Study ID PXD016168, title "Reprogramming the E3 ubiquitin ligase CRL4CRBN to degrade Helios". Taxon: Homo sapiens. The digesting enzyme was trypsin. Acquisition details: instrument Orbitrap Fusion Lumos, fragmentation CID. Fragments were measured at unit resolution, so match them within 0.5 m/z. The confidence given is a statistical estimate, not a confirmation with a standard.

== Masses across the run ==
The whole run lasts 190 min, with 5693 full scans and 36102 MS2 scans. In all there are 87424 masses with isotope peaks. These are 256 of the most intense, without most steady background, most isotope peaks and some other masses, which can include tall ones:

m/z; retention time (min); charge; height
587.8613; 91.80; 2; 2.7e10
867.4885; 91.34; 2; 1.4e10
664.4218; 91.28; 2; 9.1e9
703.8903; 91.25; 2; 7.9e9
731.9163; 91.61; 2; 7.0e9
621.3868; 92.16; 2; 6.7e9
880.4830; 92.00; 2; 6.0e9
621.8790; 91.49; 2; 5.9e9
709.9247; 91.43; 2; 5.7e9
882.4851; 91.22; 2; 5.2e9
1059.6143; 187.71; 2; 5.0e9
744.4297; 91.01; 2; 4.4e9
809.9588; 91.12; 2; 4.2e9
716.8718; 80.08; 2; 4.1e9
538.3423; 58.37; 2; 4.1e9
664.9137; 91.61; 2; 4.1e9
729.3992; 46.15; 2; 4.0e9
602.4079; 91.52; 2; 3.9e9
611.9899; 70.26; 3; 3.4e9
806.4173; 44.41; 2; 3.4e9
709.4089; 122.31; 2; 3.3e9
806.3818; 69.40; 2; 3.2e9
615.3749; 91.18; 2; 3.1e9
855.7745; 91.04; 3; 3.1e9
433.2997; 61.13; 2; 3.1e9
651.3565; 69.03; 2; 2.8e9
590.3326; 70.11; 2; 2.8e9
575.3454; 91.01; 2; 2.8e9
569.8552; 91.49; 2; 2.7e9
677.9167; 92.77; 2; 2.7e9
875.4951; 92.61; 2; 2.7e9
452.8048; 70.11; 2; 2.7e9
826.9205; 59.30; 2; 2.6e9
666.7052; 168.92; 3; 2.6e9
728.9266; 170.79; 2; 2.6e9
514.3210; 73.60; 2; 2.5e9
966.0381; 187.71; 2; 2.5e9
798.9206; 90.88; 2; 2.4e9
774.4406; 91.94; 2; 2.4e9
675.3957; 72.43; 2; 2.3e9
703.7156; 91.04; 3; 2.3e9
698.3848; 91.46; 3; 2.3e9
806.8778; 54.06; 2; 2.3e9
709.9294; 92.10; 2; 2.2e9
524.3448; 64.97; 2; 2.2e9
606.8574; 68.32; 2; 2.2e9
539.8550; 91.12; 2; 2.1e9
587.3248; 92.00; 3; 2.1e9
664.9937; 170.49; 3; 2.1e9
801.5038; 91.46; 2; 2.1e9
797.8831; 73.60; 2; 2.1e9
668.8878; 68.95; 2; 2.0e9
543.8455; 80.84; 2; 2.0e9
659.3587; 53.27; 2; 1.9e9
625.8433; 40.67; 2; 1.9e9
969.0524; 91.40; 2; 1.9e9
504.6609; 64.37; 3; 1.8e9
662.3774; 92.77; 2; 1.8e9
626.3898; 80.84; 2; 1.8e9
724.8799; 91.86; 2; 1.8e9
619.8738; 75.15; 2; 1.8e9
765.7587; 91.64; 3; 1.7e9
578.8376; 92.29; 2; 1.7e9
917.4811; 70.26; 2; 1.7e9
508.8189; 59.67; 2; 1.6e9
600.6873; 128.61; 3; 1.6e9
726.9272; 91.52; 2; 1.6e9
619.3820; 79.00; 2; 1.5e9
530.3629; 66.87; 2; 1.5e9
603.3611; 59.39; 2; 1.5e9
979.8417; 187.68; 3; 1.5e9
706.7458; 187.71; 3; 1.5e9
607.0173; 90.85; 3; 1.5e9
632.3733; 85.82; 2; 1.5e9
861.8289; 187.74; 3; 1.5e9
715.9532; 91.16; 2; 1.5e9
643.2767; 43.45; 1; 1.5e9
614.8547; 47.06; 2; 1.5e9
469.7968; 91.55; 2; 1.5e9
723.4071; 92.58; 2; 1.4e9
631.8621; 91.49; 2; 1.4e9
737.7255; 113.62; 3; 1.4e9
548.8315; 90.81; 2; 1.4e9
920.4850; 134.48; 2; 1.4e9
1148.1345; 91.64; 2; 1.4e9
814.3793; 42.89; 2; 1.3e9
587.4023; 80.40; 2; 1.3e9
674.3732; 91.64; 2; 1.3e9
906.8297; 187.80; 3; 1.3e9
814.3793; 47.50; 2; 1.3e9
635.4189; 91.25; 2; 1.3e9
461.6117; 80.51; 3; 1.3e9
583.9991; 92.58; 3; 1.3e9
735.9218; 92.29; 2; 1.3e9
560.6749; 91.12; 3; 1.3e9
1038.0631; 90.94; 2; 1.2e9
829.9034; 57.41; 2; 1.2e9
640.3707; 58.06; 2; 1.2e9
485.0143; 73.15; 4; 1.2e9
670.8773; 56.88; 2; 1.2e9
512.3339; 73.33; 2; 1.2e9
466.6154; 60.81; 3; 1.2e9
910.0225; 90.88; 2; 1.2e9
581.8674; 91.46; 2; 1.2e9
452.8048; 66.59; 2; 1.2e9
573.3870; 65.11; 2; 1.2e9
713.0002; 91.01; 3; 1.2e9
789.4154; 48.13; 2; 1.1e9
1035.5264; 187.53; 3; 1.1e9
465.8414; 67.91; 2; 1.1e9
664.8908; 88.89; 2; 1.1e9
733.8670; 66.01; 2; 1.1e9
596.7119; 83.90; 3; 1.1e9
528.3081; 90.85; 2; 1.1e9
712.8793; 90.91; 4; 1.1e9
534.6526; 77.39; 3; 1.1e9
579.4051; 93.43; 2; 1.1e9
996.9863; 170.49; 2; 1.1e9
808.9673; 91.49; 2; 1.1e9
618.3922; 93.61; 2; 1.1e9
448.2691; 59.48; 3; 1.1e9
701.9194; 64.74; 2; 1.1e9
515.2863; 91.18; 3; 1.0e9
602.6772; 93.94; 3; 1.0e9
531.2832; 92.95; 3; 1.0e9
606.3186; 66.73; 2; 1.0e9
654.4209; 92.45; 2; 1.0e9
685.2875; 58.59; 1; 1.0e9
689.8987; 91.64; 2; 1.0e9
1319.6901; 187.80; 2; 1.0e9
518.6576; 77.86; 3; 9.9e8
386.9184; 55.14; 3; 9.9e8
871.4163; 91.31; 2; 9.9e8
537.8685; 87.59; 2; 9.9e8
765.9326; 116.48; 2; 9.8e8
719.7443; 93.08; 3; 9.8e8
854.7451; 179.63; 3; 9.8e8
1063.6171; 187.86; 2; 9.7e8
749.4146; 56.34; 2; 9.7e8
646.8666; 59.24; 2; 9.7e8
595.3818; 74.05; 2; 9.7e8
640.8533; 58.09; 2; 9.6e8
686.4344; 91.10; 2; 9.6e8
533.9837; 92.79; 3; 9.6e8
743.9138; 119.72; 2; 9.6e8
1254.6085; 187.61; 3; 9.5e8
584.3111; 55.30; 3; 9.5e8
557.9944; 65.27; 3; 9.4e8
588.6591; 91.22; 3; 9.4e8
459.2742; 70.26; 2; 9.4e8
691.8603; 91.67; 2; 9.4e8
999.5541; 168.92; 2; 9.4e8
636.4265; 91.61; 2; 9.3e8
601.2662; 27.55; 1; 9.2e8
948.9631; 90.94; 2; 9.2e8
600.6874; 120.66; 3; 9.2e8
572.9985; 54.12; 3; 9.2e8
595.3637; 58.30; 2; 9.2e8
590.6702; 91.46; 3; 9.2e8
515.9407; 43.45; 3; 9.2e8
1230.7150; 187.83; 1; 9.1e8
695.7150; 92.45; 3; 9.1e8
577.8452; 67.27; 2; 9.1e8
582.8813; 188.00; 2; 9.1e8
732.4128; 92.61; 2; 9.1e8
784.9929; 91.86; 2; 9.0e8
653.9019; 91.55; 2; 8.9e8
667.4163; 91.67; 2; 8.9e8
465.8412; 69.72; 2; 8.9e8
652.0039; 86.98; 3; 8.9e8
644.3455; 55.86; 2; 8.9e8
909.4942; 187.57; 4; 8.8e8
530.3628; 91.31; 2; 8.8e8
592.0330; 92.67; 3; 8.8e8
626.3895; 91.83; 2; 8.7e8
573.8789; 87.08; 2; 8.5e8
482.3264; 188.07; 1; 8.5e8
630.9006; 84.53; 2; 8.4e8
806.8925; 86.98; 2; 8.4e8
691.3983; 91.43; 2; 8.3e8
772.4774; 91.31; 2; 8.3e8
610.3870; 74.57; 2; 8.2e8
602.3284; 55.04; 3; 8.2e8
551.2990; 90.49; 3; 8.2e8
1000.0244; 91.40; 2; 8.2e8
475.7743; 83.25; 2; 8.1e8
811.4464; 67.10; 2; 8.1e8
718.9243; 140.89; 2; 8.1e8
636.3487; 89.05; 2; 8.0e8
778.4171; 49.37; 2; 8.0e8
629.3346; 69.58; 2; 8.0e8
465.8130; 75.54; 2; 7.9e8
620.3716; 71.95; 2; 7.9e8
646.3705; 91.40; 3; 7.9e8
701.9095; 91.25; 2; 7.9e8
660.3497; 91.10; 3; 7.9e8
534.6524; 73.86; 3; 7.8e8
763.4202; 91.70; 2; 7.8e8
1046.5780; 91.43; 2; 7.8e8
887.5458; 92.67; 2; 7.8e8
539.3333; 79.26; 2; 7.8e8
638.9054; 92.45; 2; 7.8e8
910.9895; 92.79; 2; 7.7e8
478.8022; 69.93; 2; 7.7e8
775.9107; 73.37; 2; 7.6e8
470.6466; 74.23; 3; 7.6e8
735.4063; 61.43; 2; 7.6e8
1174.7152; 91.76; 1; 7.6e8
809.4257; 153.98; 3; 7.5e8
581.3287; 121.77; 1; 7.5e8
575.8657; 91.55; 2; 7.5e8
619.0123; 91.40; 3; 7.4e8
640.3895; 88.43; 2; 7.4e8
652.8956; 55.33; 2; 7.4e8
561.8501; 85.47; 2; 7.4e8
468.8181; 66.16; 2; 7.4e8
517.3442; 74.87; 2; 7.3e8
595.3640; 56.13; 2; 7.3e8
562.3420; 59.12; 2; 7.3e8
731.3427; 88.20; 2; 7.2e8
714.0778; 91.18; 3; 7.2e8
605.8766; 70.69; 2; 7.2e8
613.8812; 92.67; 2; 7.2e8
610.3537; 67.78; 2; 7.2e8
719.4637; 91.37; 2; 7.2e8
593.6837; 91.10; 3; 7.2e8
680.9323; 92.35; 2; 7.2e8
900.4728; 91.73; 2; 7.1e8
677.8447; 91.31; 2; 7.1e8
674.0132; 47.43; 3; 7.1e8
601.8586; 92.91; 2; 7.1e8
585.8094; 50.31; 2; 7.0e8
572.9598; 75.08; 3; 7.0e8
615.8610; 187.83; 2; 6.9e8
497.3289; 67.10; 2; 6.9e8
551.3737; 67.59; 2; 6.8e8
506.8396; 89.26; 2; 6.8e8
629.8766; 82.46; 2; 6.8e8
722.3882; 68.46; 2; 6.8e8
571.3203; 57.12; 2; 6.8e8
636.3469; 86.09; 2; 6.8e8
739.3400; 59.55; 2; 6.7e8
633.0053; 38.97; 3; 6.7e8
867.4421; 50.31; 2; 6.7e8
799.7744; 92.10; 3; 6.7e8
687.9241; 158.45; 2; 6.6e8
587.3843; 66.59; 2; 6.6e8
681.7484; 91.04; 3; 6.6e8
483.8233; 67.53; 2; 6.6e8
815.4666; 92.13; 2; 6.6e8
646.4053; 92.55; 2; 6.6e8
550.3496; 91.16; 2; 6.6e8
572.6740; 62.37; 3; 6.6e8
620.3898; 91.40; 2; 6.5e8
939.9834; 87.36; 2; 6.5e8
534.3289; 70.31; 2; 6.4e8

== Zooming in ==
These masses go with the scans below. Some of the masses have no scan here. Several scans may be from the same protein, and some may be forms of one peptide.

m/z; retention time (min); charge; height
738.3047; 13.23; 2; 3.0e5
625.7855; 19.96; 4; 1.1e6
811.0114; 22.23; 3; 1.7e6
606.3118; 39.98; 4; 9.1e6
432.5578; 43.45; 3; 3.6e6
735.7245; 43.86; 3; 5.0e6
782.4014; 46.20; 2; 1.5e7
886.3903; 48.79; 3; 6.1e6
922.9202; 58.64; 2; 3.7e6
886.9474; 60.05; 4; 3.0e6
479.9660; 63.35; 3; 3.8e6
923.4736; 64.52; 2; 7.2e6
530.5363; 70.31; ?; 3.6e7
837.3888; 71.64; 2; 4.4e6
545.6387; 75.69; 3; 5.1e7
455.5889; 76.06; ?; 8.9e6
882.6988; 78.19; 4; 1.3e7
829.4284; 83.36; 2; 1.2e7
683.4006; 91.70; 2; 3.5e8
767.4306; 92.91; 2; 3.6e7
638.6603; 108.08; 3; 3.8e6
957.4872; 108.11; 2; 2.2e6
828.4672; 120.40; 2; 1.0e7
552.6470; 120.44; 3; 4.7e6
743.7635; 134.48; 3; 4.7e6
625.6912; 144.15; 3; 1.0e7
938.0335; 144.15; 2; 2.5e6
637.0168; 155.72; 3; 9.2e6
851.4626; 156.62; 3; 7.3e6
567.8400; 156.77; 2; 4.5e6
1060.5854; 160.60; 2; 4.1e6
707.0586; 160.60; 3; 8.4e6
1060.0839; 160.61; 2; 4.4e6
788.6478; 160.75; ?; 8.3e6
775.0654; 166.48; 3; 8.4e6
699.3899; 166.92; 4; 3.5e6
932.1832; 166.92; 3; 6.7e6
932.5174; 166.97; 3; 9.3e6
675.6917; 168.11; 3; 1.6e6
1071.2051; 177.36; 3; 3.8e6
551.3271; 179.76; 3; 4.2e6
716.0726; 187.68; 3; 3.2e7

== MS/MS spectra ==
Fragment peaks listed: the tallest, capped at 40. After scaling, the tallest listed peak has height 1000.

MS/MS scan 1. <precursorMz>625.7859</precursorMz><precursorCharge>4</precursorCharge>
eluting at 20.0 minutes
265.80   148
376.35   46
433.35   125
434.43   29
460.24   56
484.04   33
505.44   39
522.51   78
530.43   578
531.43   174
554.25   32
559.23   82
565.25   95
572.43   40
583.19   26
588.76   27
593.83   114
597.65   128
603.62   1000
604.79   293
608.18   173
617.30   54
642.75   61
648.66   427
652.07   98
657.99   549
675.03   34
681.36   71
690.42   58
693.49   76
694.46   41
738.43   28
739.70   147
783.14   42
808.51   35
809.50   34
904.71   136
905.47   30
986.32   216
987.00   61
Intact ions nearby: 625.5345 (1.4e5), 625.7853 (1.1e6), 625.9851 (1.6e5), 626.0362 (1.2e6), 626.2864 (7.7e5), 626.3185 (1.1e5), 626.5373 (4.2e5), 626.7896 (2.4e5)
Possible sequences:
- [TMT6plex]-DDYDRDGNC[Carbamidomethyl]HSQDYPGK[TMT6plex] - 0.99
From: Chromodomain-helicase-DNA-binding protein 6 (CHD6, Q8TD26)
Peaks accounted for: y3^2 265.80 | y1 376.35 | y2 433.35 | y2+i 434.43 | b2 460.24 | b6^2 505.44 | y3 530.43 | y3+i 531.43 | b12^3 565.25 | b13^3 603.62 | b14^3 657.99 | y4 693.49 | y4+i 694.46 | b4 738.43 | b10^2 739.70 | b11^2 783.14 | y5 808.51 | b13^2 904.71 | b14^2 986.32

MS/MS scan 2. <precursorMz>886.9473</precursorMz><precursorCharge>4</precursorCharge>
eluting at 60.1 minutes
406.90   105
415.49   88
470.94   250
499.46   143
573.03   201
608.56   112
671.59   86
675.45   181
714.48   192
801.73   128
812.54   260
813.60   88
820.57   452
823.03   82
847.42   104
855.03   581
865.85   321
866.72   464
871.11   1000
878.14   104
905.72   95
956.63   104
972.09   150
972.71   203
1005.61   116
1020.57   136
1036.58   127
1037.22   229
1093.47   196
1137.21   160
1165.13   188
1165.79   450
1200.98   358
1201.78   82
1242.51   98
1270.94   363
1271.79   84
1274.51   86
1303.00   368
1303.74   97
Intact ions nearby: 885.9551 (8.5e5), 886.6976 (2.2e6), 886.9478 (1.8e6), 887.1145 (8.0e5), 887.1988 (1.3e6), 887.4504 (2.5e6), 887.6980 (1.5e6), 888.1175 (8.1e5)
Possible sequences:
- [TMT6plex]-STQEHQGM[Oxidation]AGSLEGTTRPNVLVSQTNELASR via the M+1 peak - 0.85
- another sequence or form - 0.15
From: Transcription factor 20 (TCF20, Q9UGU0)
Peaks accounted for: b5^2 406.90 | b6^2 470.94 | b7^2 499.46 | b8^2 573.03 | b9^2 608.56 | b4 675.45 | b13^2 801.73 | b5 812.54 | b5+i 813.60 | b22^3 847.42 | y18^2 972.09 | y9 1005.61 | y19^2 1036.58 | y20^2 1093.47 | y22^2 1165.13 | y23^2 1200.98 | y24^2 1274.51 | y25^2 1303.00

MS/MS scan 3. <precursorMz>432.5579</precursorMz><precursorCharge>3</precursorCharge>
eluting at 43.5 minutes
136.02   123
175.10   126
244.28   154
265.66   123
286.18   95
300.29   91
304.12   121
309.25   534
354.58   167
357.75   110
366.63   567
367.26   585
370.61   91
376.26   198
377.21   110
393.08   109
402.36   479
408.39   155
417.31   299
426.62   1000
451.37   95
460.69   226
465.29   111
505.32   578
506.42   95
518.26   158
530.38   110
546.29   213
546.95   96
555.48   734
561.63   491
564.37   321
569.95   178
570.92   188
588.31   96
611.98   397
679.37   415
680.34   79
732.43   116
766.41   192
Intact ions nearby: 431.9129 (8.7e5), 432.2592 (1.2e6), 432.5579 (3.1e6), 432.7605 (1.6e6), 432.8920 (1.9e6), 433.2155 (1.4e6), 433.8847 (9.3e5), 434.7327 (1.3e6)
Possible sequences:
- [TMT6plex]-HYSDFLER - 0.99
From: DNA polymerase lambda (POLL, Q9UGP5)
Peaks accounted for: imm. Y 136.02 | y1 175.10 | b2^2 265.66 | y2-H2O 286.18 | y2 304.12 | b3^2 309.25 | b4-H2O^2 357.75 | b4^2 366.63 | b1 367.26 | y3 417.31 | prec-H2O^3 426.62 | y7^2 465.29 | b2 530.38 | y4-H2O 546.29 | b7^2 561.63 | y4 564.37 | y5 679.37 | y5+i 680.34 | b4 732.43 | y6 766.41

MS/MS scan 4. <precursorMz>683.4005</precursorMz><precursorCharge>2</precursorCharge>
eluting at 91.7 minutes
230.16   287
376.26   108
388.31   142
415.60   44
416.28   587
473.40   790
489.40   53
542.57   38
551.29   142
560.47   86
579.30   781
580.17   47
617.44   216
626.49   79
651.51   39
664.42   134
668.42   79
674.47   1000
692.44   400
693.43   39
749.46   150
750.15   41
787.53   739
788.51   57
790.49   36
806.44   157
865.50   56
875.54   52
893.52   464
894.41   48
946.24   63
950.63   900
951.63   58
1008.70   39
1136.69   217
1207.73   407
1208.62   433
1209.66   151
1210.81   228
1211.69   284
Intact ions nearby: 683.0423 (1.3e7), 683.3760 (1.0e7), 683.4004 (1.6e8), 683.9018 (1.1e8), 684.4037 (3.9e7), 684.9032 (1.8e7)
Possible sequences:
- [TMT6plex]-WYLGGSPK[TMT6plex] - 0.99
From: Isoform 2 of Sodium/potassium-transporting ATPase subunit gamma (FXYD2, P54710-2)
Peaks accounted for: y1 376.26 | a1 388.31 | b1 416.28 | y2 473.40 | a2 551.29 | y3 560.47 | b2 579.30 | b2+i 580.17 | y4 617.44 | a3 664.42 | b3 692.44 | b3+i 693.43 | b4 749.46 | y6 787.53 | b5 806.44 | a6 865.50 | b6-H2O 875.54 | b6 893.52 | b6+i 894.41 | y7 950.63 | y7+i 951.63

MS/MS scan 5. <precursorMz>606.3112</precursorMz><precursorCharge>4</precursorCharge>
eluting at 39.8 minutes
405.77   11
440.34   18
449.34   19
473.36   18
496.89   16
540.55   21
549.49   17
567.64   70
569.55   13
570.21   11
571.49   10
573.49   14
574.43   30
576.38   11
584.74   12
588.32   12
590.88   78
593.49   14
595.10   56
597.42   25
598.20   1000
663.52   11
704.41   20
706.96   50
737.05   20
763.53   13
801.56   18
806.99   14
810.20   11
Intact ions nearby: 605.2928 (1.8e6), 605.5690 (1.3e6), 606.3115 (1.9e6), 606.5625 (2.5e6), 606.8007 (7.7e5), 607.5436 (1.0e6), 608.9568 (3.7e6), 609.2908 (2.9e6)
Possible sequences:
- [TMT6plex]-EHGQESLSDELQETHPK[TMT6plex] - 0.90
From: Zinc finger protein 691 (ZNF691, Q5VV52)
Peaks accounted for: b9-H2O^2 or b9-NH3^2 598.20 | y10^2 706.96

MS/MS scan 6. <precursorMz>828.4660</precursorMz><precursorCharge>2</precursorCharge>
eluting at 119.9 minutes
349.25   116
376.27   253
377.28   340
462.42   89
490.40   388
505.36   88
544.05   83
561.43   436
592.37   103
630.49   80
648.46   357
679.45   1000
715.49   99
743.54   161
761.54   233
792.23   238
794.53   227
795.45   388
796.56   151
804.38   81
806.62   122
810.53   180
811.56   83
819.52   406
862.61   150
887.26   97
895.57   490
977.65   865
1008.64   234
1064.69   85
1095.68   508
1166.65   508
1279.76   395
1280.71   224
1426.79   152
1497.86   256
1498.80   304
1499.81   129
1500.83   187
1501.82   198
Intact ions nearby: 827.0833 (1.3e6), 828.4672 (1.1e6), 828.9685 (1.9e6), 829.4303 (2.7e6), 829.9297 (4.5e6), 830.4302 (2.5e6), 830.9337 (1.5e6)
Possible sequences:
- [TMT6plex]-FLASLTDSSEK[TMT6plex] - 0.99
From: Sacsin (SACS, Q9NZJ4)
Peaks accounted for: a1 349.25 | y1 376.27 | b1 377.28 | a2 462.42 | b2 490.40 | y2 505.36 | b3 561.43 | y3 592.37 | b4-H2O 630.49 | b4 648.46 | y4 679.45 | b5-H2O 743.54 | b5 761.54 | y5 794.53 | prec-H2O^2 819.52 | b6 862.61 | y6 895.57 | b7 977.65 | y7 1008.64 | b8 1064.69 | y8 1095.68 | y9 1166.65 | y10 1279.76

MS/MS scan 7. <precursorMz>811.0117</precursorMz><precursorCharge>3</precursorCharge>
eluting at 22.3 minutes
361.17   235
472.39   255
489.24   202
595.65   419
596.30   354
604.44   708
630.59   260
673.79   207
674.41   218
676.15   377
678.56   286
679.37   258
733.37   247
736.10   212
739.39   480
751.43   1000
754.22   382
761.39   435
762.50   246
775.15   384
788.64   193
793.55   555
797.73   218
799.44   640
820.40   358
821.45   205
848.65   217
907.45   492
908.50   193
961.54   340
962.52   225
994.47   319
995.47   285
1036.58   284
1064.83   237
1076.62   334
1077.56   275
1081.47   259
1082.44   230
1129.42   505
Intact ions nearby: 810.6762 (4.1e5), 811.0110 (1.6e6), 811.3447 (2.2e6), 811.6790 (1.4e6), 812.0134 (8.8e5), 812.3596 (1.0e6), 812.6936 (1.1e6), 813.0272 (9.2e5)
Possible sequences:
- [TMT6plex]-SPM[Oxidation]AESLDGGC[Carbamidomethyl]SSSSEDQGER - 0.99
From: Transcription factor 20 (TCF20, Q9UGU0)
Peaks accounted for: y3 361.17 | y4 489.24 | b10^2 595.65 | y5 604.44 | b11^2 676.15 | y13^2 678.56 | y6 733.37 | y14^2 736.10 | b5 761.39 | b5+i 762.50 | y7 820.40 | y7+i 821.45 | y8 907.45 | y8+i 908.50 | b7 961.54 | b7+i 962.52 | y9 994.47 | b19^2 1064.83 | b8 1076.62 | b8+i 1077.56 | y10 1081.47 | b20^2 1129.42

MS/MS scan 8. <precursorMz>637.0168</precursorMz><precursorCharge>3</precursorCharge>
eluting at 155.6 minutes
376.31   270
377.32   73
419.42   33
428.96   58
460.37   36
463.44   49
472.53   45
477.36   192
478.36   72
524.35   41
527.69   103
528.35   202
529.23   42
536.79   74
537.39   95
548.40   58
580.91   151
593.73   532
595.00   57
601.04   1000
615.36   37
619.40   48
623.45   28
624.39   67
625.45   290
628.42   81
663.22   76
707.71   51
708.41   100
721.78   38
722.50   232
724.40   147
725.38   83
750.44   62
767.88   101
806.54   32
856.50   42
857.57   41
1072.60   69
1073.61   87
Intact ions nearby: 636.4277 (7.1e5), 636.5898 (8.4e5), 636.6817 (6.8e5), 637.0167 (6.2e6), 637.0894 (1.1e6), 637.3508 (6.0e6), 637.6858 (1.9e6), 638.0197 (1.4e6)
Possible sequences:
- [TMT6plex]-LLAEAESELSC[Carbamidomethyl]TK[TMT6plex] - 0.99
From: Centriolin (CNTRL, Q7Z7A1)
Peaks accounted for: y1 376.31 | y1+i 377.32 | y5^2 419.42 | b6^2 428.96 | y2-NH3 460.37 | b7-H2O^2 463.44 | b7^2 472.53 | y2 477.36 | y2+i 478.36 | y7^2 or b8-H2O^2 527.69 | b8^2 536.79 | b9^2 593.73 | y3-H2O 619.40 | y4 724.40 | y4+i 725.38 | b12^2 767.88 | b6 856.50 | b8 1072.60

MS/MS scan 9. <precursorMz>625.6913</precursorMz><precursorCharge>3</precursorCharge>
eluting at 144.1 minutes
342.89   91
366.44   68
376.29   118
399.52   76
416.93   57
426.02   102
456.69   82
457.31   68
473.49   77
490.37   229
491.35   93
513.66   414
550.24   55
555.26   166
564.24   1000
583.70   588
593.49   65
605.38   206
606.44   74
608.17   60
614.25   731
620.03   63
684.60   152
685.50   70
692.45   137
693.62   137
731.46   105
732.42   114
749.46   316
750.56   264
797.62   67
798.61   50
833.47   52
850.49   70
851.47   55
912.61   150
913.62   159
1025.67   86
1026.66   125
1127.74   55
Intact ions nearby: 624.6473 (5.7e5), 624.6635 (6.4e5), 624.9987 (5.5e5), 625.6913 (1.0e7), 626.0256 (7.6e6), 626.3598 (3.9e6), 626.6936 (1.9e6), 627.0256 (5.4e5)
Possible sequences:
- [TMT6plex]-LQNVLDLTGSDNK[TMT6plex] - 0.99
From: Centriolin (CNTRL, Q7Z7A1)
Peaks accounted for: b4^2 342.89 | y1 376.29 | y6-H2O^2 416.93 | y6^2 426.02 | b6^2 456.69 | y2 490.37 | y2+i 491.35 | b7^2 513.66 | b8^2 564.24 | b9-H2O^2 583.70 | y3 605.38 | y3+i 606.44 | b11-H2O^2 or b4 684.60 | y4 692.45 | y5-H2O 731.46 | y5-NH3 732.42 | y5 749.46 | b5 797.62 | y6-NH3 833.47 | y6 850.49 | b6 912.61 | b7 1025.67

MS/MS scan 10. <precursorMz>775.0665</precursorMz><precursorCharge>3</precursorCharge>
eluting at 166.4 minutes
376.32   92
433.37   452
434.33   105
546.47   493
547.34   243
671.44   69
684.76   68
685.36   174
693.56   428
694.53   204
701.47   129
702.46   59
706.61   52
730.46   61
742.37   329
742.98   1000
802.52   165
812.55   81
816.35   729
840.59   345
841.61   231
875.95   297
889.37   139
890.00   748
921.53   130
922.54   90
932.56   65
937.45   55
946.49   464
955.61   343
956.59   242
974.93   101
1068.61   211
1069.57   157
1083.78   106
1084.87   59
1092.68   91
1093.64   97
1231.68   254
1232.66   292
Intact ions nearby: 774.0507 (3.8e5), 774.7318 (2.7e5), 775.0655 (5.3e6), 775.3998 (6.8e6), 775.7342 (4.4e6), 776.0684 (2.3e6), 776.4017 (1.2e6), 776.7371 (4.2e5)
Possible sequences:
- [TMT6plex]-GPSTEYGFYHDFFLGK[TMT6plex] - 0.99
From: Threonine--tRNA ligase, mitochondrial (TARS2, Q9BW92)
Peaks accounted for: y1 376.32 | y2 433.37 | y2+i 434.33 | y3 546.47 | b10^2 684.76 | y4 693.56 | y4+i 694.53 | b5 701.47 | y10^2 730.46 | b11^2 742.37 | b12^2 816.35 | y5 840.59 | y5+i 841.61 | b13^2 889.37 | b7 921.53 | b7+i 922.54 | y6 955.61 | y6+i 956.59 | b15^2 974.93 | b8 1068.61 | b8+i 1069.57 | y7 1092.68 | b9 1231.68

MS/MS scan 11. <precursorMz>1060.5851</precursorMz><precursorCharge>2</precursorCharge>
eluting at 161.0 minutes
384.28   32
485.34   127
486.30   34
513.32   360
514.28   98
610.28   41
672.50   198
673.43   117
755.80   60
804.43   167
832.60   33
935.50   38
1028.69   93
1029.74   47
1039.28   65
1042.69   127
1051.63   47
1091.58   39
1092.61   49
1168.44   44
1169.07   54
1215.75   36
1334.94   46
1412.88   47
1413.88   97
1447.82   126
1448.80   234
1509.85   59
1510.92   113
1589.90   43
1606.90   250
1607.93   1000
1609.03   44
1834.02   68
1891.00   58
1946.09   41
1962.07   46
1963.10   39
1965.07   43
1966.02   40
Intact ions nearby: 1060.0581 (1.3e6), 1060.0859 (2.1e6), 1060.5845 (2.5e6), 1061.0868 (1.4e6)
Possible sequences:
- [TMT6plex]-GPEPPPTGELQDSILALR via the M+1 peak - 0.85
- another sequence or form - 0.15
From: Codanin-1 (CDAN1, Q8IWY9)
Peaks accounted for: b2 384.28 | a3 485.34 | b3 513.32 | b3+i 514.28 | b4 610.28 | y6 672.50 | b6 804.43 | y9 1028.69 | y9+i 1029.74 | b9 1091.58 | y13 1412.88 | b12 1447.82 | y14 1509.85 | y15-NH3 1589.90 | y15 1606.90

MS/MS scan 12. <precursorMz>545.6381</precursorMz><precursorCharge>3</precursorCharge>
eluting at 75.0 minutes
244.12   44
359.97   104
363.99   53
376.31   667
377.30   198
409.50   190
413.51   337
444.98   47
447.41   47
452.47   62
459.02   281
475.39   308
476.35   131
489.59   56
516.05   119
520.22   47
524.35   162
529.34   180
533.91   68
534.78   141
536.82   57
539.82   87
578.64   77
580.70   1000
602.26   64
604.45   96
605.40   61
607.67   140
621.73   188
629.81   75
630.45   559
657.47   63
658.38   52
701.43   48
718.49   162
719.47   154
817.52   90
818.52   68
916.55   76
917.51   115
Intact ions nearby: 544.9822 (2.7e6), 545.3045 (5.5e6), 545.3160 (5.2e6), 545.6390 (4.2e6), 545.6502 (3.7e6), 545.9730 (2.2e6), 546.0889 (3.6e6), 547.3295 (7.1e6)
Possible sequences:
- [TMT6plex]-VSQEGSVDEVK[TMT6plex] - 0.99
From: Protein fantom (RPGRIP1L, Q68CZ1)
Peaks accounted for: y1 376.31 | y1+i 377.30 | b6^2 409.50 | b7^2 459.02 | y2 475.39 | y2+i 476.35 | prec-H2O^3 539.82 | b9^2 580.70 | y3 604.45 | b10^2 630.45 | y4-H2O 701.43 | y4 719.47 | b6 817.52 | b7 916.55

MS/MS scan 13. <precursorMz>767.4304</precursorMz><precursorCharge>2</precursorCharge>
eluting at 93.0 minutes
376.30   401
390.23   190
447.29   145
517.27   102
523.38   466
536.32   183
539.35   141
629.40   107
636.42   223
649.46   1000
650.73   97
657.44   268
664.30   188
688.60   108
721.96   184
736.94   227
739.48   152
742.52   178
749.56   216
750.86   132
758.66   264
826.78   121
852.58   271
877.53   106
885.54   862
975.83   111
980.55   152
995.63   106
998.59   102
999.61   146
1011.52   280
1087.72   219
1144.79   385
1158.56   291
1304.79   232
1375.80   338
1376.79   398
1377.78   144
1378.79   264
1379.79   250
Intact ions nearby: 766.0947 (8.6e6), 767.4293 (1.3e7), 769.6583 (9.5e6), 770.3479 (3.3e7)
Possible sequences:
- [TMT6plex]-C[Carbamidomethyl]GPLIDLC[Carbamidomethyl]K[TMT6plex] - 0.99
From: Threonine--tRNA ligase 2, cytoplasmic (TARS3, A2RTX5)
Peaks accounted for: y1 376.30 | b1 390.23 | b2 447.29 | y2 536.32 | a4 629.40 | y3 649.46 | b4 657.44 | a5 742.52 | prec-H2O^2 758.66 | y5 877.53 | b6 885.54 | b7-H2O 980.55 | b7 998.59 | y7 1087.72 | y8 1144.79 | b8 1158.56

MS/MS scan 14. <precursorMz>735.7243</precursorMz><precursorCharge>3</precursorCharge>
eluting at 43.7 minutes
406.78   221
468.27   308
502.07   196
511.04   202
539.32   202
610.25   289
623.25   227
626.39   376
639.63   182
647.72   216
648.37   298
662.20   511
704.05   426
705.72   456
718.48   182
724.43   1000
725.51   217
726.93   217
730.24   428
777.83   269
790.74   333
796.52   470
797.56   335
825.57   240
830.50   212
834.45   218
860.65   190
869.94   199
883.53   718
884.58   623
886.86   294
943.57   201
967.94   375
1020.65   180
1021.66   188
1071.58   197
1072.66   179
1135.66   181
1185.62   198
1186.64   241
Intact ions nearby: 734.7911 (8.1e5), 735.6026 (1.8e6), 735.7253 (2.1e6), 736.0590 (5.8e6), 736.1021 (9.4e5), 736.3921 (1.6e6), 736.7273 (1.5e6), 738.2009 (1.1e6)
Possible sequences:
- [TMT6plex]-DGQAQTLQNHSGLSAPVPR - 0.99
From: Chromodomain-helicase-DNA-binding protein 6 (CHD6, Q8TD26)
Peaks accounted for: y4 468.27 | y10^2 511.04 | y5 539.32 | y6 626.39 | b10^2 662.20 | b11^2 705.72 | b13^2 790.74 | y8 796.52 | b6 830.50 | b15-H2O^2 860.65 | b15^2 869.94 | y9 883.53 | b7 943.57 | b17^2 967.94 | y10 1020.65 | b8 1071.58 | b9 1185.62

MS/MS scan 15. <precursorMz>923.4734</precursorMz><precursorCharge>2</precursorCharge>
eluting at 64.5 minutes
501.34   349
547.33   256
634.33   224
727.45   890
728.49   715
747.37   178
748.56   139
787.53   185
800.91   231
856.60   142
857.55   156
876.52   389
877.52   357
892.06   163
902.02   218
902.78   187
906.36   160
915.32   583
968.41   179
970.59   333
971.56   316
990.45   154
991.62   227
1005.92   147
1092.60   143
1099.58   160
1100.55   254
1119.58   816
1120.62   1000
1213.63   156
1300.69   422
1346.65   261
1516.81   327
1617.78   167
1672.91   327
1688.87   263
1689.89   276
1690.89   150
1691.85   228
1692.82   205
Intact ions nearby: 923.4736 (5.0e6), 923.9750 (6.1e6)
Possible sequences:
- [TMT6plex]-TSESLENEPENLVR - 0.99
From: Chromodomain-helicase-DNA-binding protein 6 (CHD6, Q8TD26)
Peaks accounted for: y4 501.34 | b3 547.33 | b4 634.33 | y6 727.45 | b5 747.37 | y7 856.60 | b6 876.52 | prec-NH3^2 915.32 | y8 970.59 | b7 990.45 | y9 1099.58 | b8 1119.58

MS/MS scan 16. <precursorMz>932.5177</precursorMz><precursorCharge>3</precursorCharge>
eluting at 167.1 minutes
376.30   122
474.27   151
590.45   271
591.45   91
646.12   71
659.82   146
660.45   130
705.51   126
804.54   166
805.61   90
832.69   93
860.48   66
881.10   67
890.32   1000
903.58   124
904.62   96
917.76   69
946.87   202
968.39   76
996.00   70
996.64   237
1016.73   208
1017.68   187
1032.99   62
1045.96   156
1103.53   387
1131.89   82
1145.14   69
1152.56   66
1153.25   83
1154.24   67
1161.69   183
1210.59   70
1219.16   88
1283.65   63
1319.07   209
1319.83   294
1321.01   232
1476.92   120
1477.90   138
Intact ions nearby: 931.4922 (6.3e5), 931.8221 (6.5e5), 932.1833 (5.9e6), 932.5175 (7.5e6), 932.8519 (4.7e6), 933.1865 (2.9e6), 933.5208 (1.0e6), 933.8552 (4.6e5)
Possible sequences:
- [TMT6plex]-EDQEETK[TMT6plex]PTFDIVVDTLK[TMT6plex] via the M+1 peak - 0.90
- [TMT6plex]-EDQ[Deamidated]EETK[TMT6plex]PTFDIVVDTLK[TMT6plex] - 0.10
From: Sacsin (SACS, Q9NZJ4)
Peaks accounted for, taking the likeliest candidate: y1 376.30 | b2 474.27 | y3 590.45 | y3+i 591.45 | y13^3 646.12 | b7^2 659.82 | y4 705.51 | y5 804.54 | y5+i 805.61 | b10^2 832.69 | b5 860.48 | b11-H2O^2 881.10 | b11^2 890.32 | y6 903.58 | y12^2 917.76 | b12^2 946.87 | y13^2 968.39 | b13^2 996.00 | y7 1016.73 | y14^2 1032.99 | b14^2 1045.96 | b15^2 1103.53 | y8 1131.89 | y17^2 1219.16 | y11 1476.92 | y11+i 1477.90

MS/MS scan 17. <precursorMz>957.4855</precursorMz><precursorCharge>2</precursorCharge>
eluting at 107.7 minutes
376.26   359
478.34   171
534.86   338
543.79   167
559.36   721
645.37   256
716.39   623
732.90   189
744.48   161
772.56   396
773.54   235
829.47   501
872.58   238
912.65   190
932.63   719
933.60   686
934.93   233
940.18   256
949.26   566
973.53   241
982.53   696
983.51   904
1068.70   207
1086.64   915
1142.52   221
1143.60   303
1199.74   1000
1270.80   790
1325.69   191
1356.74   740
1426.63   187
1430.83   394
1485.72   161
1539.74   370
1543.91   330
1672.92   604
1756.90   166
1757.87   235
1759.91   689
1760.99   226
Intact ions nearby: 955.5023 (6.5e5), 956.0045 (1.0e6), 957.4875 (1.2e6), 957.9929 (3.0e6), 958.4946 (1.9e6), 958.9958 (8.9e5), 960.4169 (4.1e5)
Possible sequences:
- [TMT6plex]-SLC[Carbamidomethyl]YNDC[Carbamidomethyl]PWIK[TMT6plex] - 0.90
From: Sacsin (SACS, Q9NZJ4)
Peaks accounted for: y1 376.26 | y4 772.56 | y4+i 773.54 | y5 932.63 | b6 982.53 | b7 1142.52

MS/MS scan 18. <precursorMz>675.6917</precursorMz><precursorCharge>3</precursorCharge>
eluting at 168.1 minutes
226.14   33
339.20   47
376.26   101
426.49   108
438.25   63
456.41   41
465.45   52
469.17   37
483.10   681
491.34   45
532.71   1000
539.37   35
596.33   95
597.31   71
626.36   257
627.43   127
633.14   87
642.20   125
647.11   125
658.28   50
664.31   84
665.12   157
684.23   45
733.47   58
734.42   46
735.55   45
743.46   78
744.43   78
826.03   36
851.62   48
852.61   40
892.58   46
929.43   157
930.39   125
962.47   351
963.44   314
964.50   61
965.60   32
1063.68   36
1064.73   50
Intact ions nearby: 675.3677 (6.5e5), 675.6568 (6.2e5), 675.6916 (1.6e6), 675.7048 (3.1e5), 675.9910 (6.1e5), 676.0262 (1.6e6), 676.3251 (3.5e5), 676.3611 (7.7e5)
Possible sequences: unassigned

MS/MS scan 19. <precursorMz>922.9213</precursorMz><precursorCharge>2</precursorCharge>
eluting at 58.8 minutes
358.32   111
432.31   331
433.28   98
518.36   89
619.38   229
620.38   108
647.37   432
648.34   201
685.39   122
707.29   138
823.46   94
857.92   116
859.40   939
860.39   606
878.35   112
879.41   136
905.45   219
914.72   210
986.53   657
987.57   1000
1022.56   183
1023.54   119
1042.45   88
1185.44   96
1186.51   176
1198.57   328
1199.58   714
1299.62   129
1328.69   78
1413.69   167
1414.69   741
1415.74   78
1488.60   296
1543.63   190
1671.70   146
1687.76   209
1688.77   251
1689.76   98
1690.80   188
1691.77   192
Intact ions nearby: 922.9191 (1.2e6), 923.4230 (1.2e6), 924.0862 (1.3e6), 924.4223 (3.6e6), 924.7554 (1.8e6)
Possible sequences:
- [TMT6plex]-QC[Carbamidomethyl]EPDYYLDEAGR - 0.99
From: Tumor necrosis factor receptor superfamily member 8 (TNFRSF8, P28908)
Peaks accounted for: b1 358.32 | y4 432.31 | y4+i 433.28 | b2 518.36 | a3 619.38 | b3 647.37 | b3+i 648.34 | y7 823.46 | b5 859.40 | b5+i 860.39 | y8 986.53 | b6 1022.56 | b6+i 1023.54 | b7 1185.44 | y10 1198.57 | b9 1413.69

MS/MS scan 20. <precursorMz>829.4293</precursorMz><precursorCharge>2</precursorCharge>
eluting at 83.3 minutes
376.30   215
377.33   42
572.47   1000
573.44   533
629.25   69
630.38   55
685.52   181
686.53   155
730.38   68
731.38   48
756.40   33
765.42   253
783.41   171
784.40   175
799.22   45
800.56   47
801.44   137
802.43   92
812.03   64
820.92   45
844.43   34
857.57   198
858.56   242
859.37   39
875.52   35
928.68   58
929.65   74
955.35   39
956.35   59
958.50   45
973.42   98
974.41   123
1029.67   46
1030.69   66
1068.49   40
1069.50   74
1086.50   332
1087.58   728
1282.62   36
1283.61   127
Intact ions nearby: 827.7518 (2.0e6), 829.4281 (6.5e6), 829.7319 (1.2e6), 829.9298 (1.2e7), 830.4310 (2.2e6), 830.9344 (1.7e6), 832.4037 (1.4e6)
Possible sequences:
- [Acetyl]-SGPTDETAGDLPVK[TMT6plex] - 0.99
From: Protein fantom (RPGRIP1L, Q68CZ1)
Peaks accounted for: y1 376.30 | y1+i 377.33 | y3 572.47 | b6 629.25 | y4 685.52 | b7 730.38 | b8-H2O 783.41 | y5 800.56 | b8 801.44 | b8+i 802.43 | y6 857.57 | b9 858.56 | b9+i 859.37 | y7 928.68 | b10-H2O 955.35 | b10-NH3 956.35 | b10 973.42 | y8 1029.67 | b11-H2O 1068.49 | b11-NH3 1069.50 | b11 1086.50 | b13 1282.62

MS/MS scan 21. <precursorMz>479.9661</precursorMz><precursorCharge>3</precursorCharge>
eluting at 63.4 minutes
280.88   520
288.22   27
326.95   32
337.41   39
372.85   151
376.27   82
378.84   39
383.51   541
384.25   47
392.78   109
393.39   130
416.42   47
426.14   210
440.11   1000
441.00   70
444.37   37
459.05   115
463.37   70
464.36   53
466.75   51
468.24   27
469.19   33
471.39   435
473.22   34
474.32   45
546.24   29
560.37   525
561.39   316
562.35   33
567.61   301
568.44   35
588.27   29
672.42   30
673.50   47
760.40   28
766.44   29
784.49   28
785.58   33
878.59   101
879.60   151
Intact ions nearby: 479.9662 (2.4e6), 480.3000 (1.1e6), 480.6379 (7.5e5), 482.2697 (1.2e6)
Possible sequences:
- [TMT6plex]-VHADLLPSK[TMT6plex] - 0.99
From: Zinc finger and SCAN domain-containing protein 29 (ZSCAN29, Q8IWY8)
Peaks accounted for: y3^2 280.88 | b4^2 326.95 | y4^2 337.41 | y1 376.27 | b5^2 383.51 | b6^2 440.11 | y2 463.37 | y3 560.37 | y4 673.50 | b6 878.59

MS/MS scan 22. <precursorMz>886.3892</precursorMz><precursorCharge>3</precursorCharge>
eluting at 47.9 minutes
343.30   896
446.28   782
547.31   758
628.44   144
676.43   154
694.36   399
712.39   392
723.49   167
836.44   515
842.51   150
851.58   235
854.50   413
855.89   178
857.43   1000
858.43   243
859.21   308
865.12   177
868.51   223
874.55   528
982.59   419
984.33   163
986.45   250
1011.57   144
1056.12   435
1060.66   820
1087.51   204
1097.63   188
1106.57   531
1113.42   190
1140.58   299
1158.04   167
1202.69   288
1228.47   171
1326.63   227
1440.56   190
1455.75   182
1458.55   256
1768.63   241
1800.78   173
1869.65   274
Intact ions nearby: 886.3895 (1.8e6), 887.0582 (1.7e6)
Possible sequences:
- [TMT6plex]-LPPGEQC[Carbamidomethyl]EGEEDTEYM[Oxidation]TPSSR - 0.99
From: E3 ubiquitin-protein ligase CBL (CBL, P22681)
Peaks accounted for: b1 343.30 | y4 446.28 | y5 547.31 | y6-H2O 676.43 | y6 694.36 | b5 723.49 | b13^2 836.44 | b6 851.58 | y7 857.43 | y7+i 858.43 | b15^2 982.59 | y8 986.45 | b7 1011.57 | b16^2 1056.12 | y18^2 1060.66 | y9 1087.51 | b17-H2O^2 1097.63 | b17^2 1106.57 | b8 1140.58 | y20^2 1158.04 | y10 1202.69 | b10 1326.63 | b11 1455.75 | b14 1800.78

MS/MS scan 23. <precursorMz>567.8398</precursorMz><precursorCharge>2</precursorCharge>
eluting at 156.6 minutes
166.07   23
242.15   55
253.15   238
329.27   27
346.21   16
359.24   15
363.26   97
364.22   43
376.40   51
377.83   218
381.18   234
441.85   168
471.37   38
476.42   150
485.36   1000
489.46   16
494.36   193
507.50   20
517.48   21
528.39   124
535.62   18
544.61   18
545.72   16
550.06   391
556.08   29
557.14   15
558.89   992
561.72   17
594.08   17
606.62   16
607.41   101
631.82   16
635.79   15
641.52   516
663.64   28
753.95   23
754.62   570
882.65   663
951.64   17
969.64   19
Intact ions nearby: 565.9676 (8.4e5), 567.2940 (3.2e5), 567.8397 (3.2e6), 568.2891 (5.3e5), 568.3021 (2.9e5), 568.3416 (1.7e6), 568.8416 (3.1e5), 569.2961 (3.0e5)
Possible sequences:
- [TMT6plex]-NAIIIQSF - 0.99
From: Ubiquitin-protein ligase E3C (UBE3C, Q15386)
Peaks accounted for: y1 166.07 | y2 253.15 | y3-H2O 363.26 | y3 381.18 | y4 494.36 | b3 528.39 | prec-H2O^2 558.89 | y5 607.41 | b4 641.52 | b5 754.62 | b6 882.65 | b7-H2O 951.64 | b7 969.64

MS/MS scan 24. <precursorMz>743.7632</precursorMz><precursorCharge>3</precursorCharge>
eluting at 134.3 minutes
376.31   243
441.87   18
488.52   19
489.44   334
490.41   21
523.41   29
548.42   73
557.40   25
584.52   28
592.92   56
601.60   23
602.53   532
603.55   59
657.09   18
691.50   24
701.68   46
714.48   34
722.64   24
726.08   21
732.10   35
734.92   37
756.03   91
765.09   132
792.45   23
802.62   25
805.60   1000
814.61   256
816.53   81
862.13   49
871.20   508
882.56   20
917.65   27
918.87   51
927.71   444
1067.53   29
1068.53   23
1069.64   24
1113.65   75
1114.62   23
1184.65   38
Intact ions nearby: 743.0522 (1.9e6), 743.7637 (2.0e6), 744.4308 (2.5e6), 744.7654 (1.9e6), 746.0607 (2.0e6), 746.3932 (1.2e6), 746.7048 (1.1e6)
Possible sequences:
- [TMT6plex]-IEETNPSLAQDTVIIK[TMT6plex] - 0.99
From: Sacsin (SACS, Q9NZJ4)
Peaks accounted for: y1 376.31 | y2 489.44 | y2+i 490.41 | y7^2 523.41 | b8-H2O^2 548.42 | b8^2 557.40 | b9^2 592.92 | y3 602.53 | y3+i 603.55 | y4 701.68 | b11^2 714.48 | y5 802.62 | b13-H2O^2 805.60 | b13^2 814.61 | b5 816.53 | b14-H2O^2 862.13 | b14^2 871.20 | y6 917.65 | b15^2 927.71 | b8 1113.65 | b8+i 1114.62 | b9 1184.65

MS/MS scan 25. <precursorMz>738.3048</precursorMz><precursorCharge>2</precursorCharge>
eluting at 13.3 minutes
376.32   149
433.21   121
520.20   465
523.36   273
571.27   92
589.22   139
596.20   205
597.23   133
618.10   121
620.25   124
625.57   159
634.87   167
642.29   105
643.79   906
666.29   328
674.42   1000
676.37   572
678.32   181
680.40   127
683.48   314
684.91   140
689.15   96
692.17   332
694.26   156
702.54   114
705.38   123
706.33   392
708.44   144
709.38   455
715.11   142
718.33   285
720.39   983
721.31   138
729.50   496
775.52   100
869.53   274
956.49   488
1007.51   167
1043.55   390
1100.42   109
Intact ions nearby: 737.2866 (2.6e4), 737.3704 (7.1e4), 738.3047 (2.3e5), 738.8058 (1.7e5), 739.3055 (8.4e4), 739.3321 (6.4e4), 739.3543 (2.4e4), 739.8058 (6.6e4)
Possible sequences:
- [Acetyl]-M[Oxidation]DQSSEGC[Carbamidomethyl]M[Oxidation]K[TMT6plex] - 0.99
From: Coiled-coil domain-containing protein 152 (CCDC152, Q4G0S7)
Peaks accounted for: y1 376.32 | b3 433.21 | b4 520.20 | y2 523.36 | b5-H2O 589.22 | y9^2 643.79 | y3 683.48 | b6-H2O 718.33 | prec-H2O^2 729.50 | y5 869.53 | y6 956.49 | y7 1043.55 | b9 1100.42

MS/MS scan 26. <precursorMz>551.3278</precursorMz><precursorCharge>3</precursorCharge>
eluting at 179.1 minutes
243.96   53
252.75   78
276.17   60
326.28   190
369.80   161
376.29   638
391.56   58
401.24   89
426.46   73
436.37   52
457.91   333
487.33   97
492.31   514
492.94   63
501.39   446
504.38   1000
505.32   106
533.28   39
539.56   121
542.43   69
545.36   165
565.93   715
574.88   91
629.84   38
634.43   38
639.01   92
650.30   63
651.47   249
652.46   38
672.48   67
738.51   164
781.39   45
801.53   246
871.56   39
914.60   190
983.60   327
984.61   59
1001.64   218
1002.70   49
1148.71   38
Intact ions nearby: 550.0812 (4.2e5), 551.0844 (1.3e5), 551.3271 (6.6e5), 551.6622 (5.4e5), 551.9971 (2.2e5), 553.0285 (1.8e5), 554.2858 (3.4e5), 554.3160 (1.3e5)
Possible sequences:
- [TMT6plex]-SLLEELSFQK[TMT6plex] - 0.99
From: Centriolin (CNTRL, Q7Z7A1)
Peaks accounted for: y2^2 252.75 | y3^2 326.28 | y4^2 369.80 | y1 376.29 | b5^2 401.24 | y5^2 426.46 | b6^2 457.91 | y2-NH3 487.33 | b7-H2O^2 492.31 | b7^2 501.39 | y2 504.38 | y2+i 505.32 | prec-H2O^3 545.36 | b8-H2O^2 565.93 | b8^2 574.88 | b9-H2O^2 629.84 | y3-NH3 634.43 | b9^2 639.01 | y3 651.47 | y3+i 652.46 | b4 672.48 | y4 738.51 | b5 801.53 | b6 914.60 | b7-H2O 983.60 | b7-H2O+i 984.61 | b7 1001.64 | b7+i 1002.70 | b8 1148.71

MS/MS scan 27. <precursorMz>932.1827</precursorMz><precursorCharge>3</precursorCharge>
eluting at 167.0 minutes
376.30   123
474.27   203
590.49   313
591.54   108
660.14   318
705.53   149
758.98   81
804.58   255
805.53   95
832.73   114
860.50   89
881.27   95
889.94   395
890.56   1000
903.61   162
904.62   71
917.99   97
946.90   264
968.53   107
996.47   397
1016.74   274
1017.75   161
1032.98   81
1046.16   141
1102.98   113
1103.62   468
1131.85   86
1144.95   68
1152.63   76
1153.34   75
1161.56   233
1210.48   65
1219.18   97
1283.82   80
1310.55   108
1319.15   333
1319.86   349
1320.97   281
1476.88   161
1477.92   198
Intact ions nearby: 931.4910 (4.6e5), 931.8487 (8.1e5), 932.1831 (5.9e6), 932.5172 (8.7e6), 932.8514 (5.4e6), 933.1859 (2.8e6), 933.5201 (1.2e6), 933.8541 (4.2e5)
Possible sequences:
- [TMT6plex]-EDQEETK[TMT6plex]PTFDIVVDTLK[TMT6plex] - 0.99
From: Sacsin (SACS, Q9NZJ4)
Peaks accounted for: y1 376.30 | b2 474.27 | y3 590.49 | y3+i 591.54 | b7^2 660.14 | y4 705.53 | b9^2 758.98 | y5 804.58 | y5+i 805.53 | b10^2 832.73 | b5 860.50 | b11-H2O^2 881.27 | b11^2 889.94 | y6 903.61 | y6+i 904.62 | y12^2 917.99 | b12^2 946.90 | y13^2 968.53 | b13^2 996.47 | y7 1016.74 | y7+i 1017.75 | y14^2 1032.98 | b15^2 1102.98 | y8 1131.85 | b16-H2O^2 1144.95 | y16^2 1161.56 | y11 1476.88

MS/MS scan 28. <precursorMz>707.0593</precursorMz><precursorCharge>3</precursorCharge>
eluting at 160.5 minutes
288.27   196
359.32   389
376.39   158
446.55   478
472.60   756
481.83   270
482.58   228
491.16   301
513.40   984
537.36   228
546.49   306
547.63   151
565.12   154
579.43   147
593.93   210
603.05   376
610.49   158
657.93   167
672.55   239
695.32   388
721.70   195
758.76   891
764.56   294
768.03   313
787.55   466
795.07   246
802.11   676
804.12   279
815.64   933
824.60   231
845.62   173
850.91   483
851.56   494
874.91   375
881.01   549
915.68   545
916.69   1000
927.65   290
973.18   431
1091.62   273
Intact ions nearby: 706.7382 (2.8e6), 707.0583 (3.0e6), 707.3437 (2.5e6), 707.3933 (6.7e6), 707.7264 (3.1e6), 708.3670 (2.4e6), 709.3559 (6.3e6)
Possible sequences:
- [TMT6plex]-GPEPPPTGELQDSILALR - 0.99
From: Codanin-1 (CDAN1, Q8IWY9)
Peaks accounted for: y2 288.27 | y3 359.32 | b8^2 481.83 | b3 513.40 | b9-H2O^2 537.36 | b9^2 546.49 | y10^2 579.43 | b10-H2O^2 593.93 | b10^2 603.05 | b4 610.49 | b11-H2O^2 657.93 | y6 672.55 | b13^2 768.03 | y7 787.55 | y15-H2O^2 795.07 | y15^2 804.12 | b14-H2O^2 815.64 | b14^2 824.60 | b15^2 881.01 | y8 915.68 | b16^2 916.69 | b17^2 973.18 | b9 1091.62

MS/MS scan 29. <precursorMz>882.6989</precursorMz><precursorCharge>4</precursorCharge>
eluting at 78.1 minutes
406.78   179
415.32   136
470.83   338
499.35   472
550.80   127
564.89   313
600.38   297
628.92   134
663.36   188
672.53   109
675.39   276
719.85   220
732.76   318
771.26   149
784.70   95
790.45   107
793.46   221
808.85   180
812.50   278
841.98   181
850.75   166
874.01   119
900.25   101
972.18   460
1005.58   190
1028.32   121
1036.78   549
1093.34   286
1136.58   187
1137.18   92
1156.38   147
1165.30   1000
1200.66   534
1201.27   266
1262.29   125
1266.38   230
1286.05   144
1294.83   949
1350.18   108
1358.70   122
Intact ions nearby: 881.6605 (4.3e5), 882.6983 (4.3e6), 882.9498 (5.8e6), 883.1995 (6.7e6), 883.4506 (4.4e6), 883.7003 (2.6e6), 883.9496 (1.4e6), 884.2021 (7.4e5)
Possible sequences:
- [TMT6plex]-STQEHQGMAGSLEGTTRPNVLVSQTNELASR - 0.99
From: Transcription factor 20 (TCF20, Q9UGU0)
Peaks accounted for: b5^2 406.78 | b6^2 470.83 | b7^2 499.35 | b8^2 564.89 | b9^2 600.38 | b10^2 628.92 | b11^2 or y6-NH3 672.53 | b4 675.39 | b20^3 or y22-H2O^3 771.26 | y7 790.45 | b13^2 793.46 | b5 812.50 | y18^2 972.18 | y9 1005.58 | y19^2 1036.78 | y20^2 1093.34 | y21^2 1136.58 | b20^2 or y22-H2O^2 1156.38 | y22^2 1165.30 | y23^2 1200.66 | b22^2 1262.29 | y24^2 1266.38 | y25^2 1294.83 | y26^2 1358.70

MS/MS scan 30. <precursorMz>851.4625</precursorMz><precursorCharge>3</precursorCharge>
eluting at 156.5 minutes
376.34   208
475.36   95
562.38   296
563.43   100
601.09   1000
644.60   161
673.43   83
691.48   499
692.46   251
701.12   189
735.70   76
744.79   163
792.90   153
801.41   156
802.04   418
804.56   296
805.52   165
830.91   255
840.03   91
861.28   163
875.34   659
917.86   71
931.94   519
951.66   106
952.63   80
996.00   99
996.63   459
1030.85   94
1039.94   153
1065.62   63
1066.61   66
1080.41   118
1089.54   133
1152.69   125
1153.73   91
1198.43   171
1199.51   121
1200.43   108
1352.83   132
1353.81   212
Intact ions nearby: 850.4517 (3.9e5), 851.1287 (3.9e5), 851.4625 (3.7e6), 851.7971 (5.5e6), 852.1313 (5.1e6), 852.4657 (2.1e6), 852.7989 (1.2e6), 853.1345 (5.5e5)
Possible sequences:
- [TMT6plex]-GRPGSGTSGVDSLSNFIESVK[TMT6plex] - 0.99
From: RNA-binding protein 12B (RBM12B, Q8IXT5)
Peaks accounted for: y1 376.34 | y2 475.36 | y3 562.38 | y3+i 563.43 | b11^2 601.09 | b12^2 644.60 | y4-H2O 673.43 | y4 691.48 | y4+i 692.46 | b13^2 701.12 | b14-H2O^2 735.70 | b14^2 744.79 | b15-NH3^2 or b15-H2O^2 792.90 | b15^2 801.41 | y5 804.56 | y5+i 805.52 | b16^2 875.34 | b17^2 931.94 | y6 951.66 | y6+i 952.63 | b18^2 996.00 | b19^2 1039.94 | y7 1065.62 | b20^2 1089.54 | y8 1152.69 | y8+i 1153.73 | y10 1352.83

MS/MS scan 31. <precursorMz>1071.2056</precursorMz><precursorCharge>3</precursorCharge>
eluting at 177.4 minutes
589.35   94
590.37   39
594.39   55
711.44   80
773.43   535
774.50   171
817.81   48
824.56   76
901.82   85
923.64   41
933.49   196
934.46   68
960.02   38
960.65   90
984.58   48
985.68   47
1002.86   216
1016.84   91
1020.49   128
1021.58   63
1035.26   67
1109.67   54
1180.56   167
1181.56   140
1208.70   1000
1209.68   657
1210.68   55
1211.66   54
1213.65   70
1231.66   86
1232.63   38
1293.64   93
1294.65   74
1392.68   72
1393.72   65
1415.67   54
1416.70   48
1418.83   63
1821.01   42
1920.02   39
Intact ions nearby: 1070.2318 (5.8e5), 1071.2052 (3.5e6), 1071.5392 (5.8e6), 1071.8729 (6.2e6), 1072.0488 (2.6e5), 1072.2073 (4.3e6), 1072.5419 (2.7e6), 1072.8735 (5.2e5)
Possible sequences:
- [TMT6plex]-TTSQLYDAVPIQSSVVLC[Carbamidomethyl]SC[Carbamidomethyl]PSPSMVR - 0.90
From: 3-phosphoinositide-dependent protein kinase 1 (PDPK1, O15530)
Peaks accounted for: y5 589.35 | y5+i 590.37 | y7 773.43 | y7+i 774.50 | y15-H2O^2 824.56 | b15-H2O^2 901.82 | b6 923.64 | y8 933.49 | y8+i 934.46 | b16^2 960.02 | y18^2 1002.86 | b17^2 1016.84 | y9 1020.49 | b8 1109.67 | y10 1180.56 | y10+i 1181.56 | b9 1208.70 | b9+i 1209.68 | y11 1293.64 | y11+i 1294.65 | y12 1392.68 | y12+i 1393.72 | b11 1418.83

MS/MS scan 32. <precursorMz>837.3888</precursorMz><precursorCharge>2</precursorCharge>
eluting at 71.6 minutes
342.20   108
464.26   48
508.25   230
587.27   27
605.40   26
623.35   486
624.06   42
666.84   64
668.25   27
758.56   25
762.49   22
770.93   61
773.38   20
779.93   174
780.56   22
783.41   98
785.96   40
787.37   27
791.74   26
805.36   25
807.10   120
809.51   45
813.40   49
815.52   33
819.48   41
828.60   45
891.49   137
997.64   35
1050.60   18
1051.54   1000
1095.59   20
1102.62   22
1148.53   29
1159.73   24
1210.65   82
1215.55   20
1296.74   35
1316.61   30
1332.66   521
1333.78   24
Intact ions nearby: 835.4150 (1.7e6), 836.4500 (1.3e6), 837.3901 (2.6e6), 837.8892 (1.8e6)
Possible sequences:
- [TMT6plex]-FQEQEC[Carbamidomethyl]PPSPEP - 0.90
From: Ras-related protein R-Ras2 (RRAS2, P62070)
Peaks accounted for: y3 342.20 | y5-H2O 508.25 | y6-H2O 605.40 | y6 623.35 | b4 762.49 | y7 783.41 | prec-H2O^2 828.60 | b5 891.49 | b6 1051.54 | b7 1148.53 | b9 1332.66 | b9+i 1333.78

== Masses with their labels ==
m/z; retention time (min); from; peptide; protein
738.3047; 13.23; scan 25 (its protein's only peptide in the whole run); [Acetyl]-M[Oxidation]DQSSEGC[Carbamidomethyl]M[Oxidation]K[TMT6plex]; CCDC152 (rests on one peptide)
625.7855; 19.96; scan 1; [TMT6plex]-DDYDRDGNC[Carbamidomethyl]HSQDYPGK[TMT6plex]; CHD6
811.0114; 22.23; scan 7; [TMT6plex]-SPM[Oxidation]AESLDGGC[Carbamidomethyl]SSSSEDQGER; TCF20
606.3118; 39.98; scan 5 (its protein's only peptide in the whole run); [TMT6plex]-EHGQESLSDELQETHPK[TMT6plex]; ZNF691 (rests on one peptide)
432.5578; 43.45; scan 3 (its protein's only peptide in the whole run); [TMT6plex]-HYSDFLER; POLL (rests on one peptide)
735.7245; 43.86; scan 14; [TMT6plex]-DGQAQTLQNHSGLSAPVPR; CHD6
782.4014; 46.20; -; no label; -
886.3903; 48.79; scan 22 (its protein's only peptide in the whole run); [TMT6plex]-LPPGEQC[Carbamidomethyl]EGEEDTEYM[Oxidation]TPSSR; CBL (rests on one peptide)
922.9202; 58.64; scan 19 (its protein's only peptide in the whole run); [TMT6plex]-QC[Carbamidomethyl]EPDYYLDEAGR; TNFRSF8 (rests on one peptide)
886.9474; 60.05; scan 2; [TMT6plex]-STQEHQGM[Oxidation]AGSLEGTTRPNVLVSQTNELASR via the M+1 peak; TCF20
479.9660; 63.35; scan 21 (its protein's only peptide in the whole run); [TMT6plex]-VHADLLPSK[TMT6plex]; ZSCAN29 (rests on one peptide)
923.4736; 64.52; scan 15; [TMT6plex]-TSESLENEPENLVR; CHD6
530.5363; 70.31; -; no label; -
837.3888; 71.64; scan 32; [TMT6plex]-FQEQEC[Carbamidomethyl]PPSPEP; RRAS2
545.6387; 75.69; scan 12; [TMT6plex]-VSQEGSVDEVK[TMT6plex]; RPGRIP1L
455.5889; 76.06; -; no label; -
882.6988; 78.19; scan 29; [TMT6plex]-STQEHQGMAGSLEGTTRPNVLVSQTNELASR; TCF20
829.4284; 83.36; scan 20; [Acetyl]-SGPTDETAGDLPVK[TMT6plex]; RPGRIP1L
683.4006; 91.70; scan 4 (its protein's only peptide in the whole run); [TMT6plex]-WYLGGSPK[TMT6plex]; FXYD2 (rests on one peptide)
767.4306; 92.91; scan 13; [TMT6plex]-C[Carbamidomethyl]GPLIDLC[Carbamidomethyl]K[TMT6plex]; TARS3
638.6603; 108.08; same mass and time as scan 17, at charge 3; [TMT6plex]-SLC[Carbamidomethyl]YNDC[Carbamidomethyl]PWIK[TMT6plex]; SACS
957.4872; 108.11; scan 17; [TMT6plex]-SLC[Carbamidomethyl]YNDC[Carbamidomethyl]PWIK[TMT6plex]; SACS
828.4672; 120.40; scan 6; [TMT6plex]-FLASLTDSSEK[TMT6plex]; SACS
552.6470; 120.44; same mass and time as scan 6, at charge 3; [TMT6plex]-FLASLTDSSEK[TMT6plex]; SACS
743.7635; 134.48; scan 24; [TMT6plex]-IEETNPSLAQDTVIIK[TMT6plex]; SACS
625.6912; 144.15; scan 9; [TMT6plex]-LQNVLDLTGSDNK[TMT6plex]; CNTRL
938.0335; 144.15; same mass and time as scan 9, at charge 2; [TMT6plex]-LQNVLDLTGSDNK[TMT6plex]; CNTRL
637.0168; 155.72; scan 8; [TMT6plex]-LLAEAESELSC[Carbamidomethyl]TK[TMT6plex]; CNTRL
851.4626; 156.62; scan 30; [TMT6plex]-GRPGSGTSGVDSLSNFIESVK[TMT6plex]; RBM12B
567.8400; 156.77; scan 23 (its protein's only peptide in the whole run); [TMT6plex]-NAIIIQSF; UBE3C (rests on one peptide)
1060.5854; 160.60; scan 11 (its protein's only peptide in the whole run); [TMT6plex]-GPEPPPTGELQDSILALR via the M+1 peak; CDAN1 (rests on one peptide)
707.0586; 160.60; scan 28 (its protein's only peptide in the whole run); [TMT6plex]-GPEPPPTGELQDSILALR; CDAN1 (rests on one peptide)
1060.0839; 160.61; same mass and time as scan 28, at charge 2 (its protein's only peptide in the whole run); [TMT6plex]-GPEPPPTGELQDSILALR; CDAN1 (rests on one peptide)
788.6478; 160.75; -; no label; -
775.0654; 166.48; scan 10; [TMT6plex]-GPSTEYGFYHDFFLGK[TMT6plex]; TARS2
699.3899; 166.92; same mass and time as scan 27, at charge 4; [TMT6plex]-EDQEETK[TMT6plex]PTFDIVVDTLK[TMT6plex]; SACS
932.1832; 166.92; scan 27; [TMT6plex]-EDQEETK[TMT6plex]PTFDIVVDTLK[TMT6plex]; SACS
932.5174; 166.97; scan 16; [TMT6plex]-EDQEETK[TMT6plex]PTFDIVVDTLK[TMT6plex] via the M+1 peak; SACS
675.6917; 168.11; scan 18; no label; -
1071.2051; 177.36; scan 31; [TMT6plex]-TTSQLYDAVPIQSSVVLC[Carbamidomethyl]SC[Carbamidomethyl]PSPSMVR; PDPK1
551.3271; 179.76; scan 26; [TMT6plex]-SLLEELSFQK[TMT6plex]; CNTRL
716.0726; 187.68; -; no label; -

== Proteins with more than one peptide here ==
- Scans 1, 14 and 15: 3 peptides of Chromodomain-helicase-DNA-binding protein 6 (CHD6, Q8TD26). These scans cover residues 1164-1182, 1651-1664 and 2031-2047 of its 2715 residues.
- Scans 2, 7 and 29: 2 peptides of Transcription factor 20 (TCF20, Q9UGU0). These scans cover residues 513-533 and 771-801 of its 1960 residues.
- Scans 6, 16, 17, 24 and 27: 4 peptides of Sacsin (SACS, Q9NZJ4). These scans cover residues 906-916, 1700-1715, 2465-2475 and 3259-3276 of its 4579 residues.
- Scans 8, 9 and 26: 3 peptides of Centriolin (CNTRL, Q7Z7A1). These scans cover residues 1094-1106, 1441-1453 and 1647-1656 of its 2325 residues.
- Scans 12 and 20: 2 peptides of Protein fantom (RPGRIP1L, Q68CZ1). These scans cover residues 2-15 and 1021-1031 of its 1315 residues.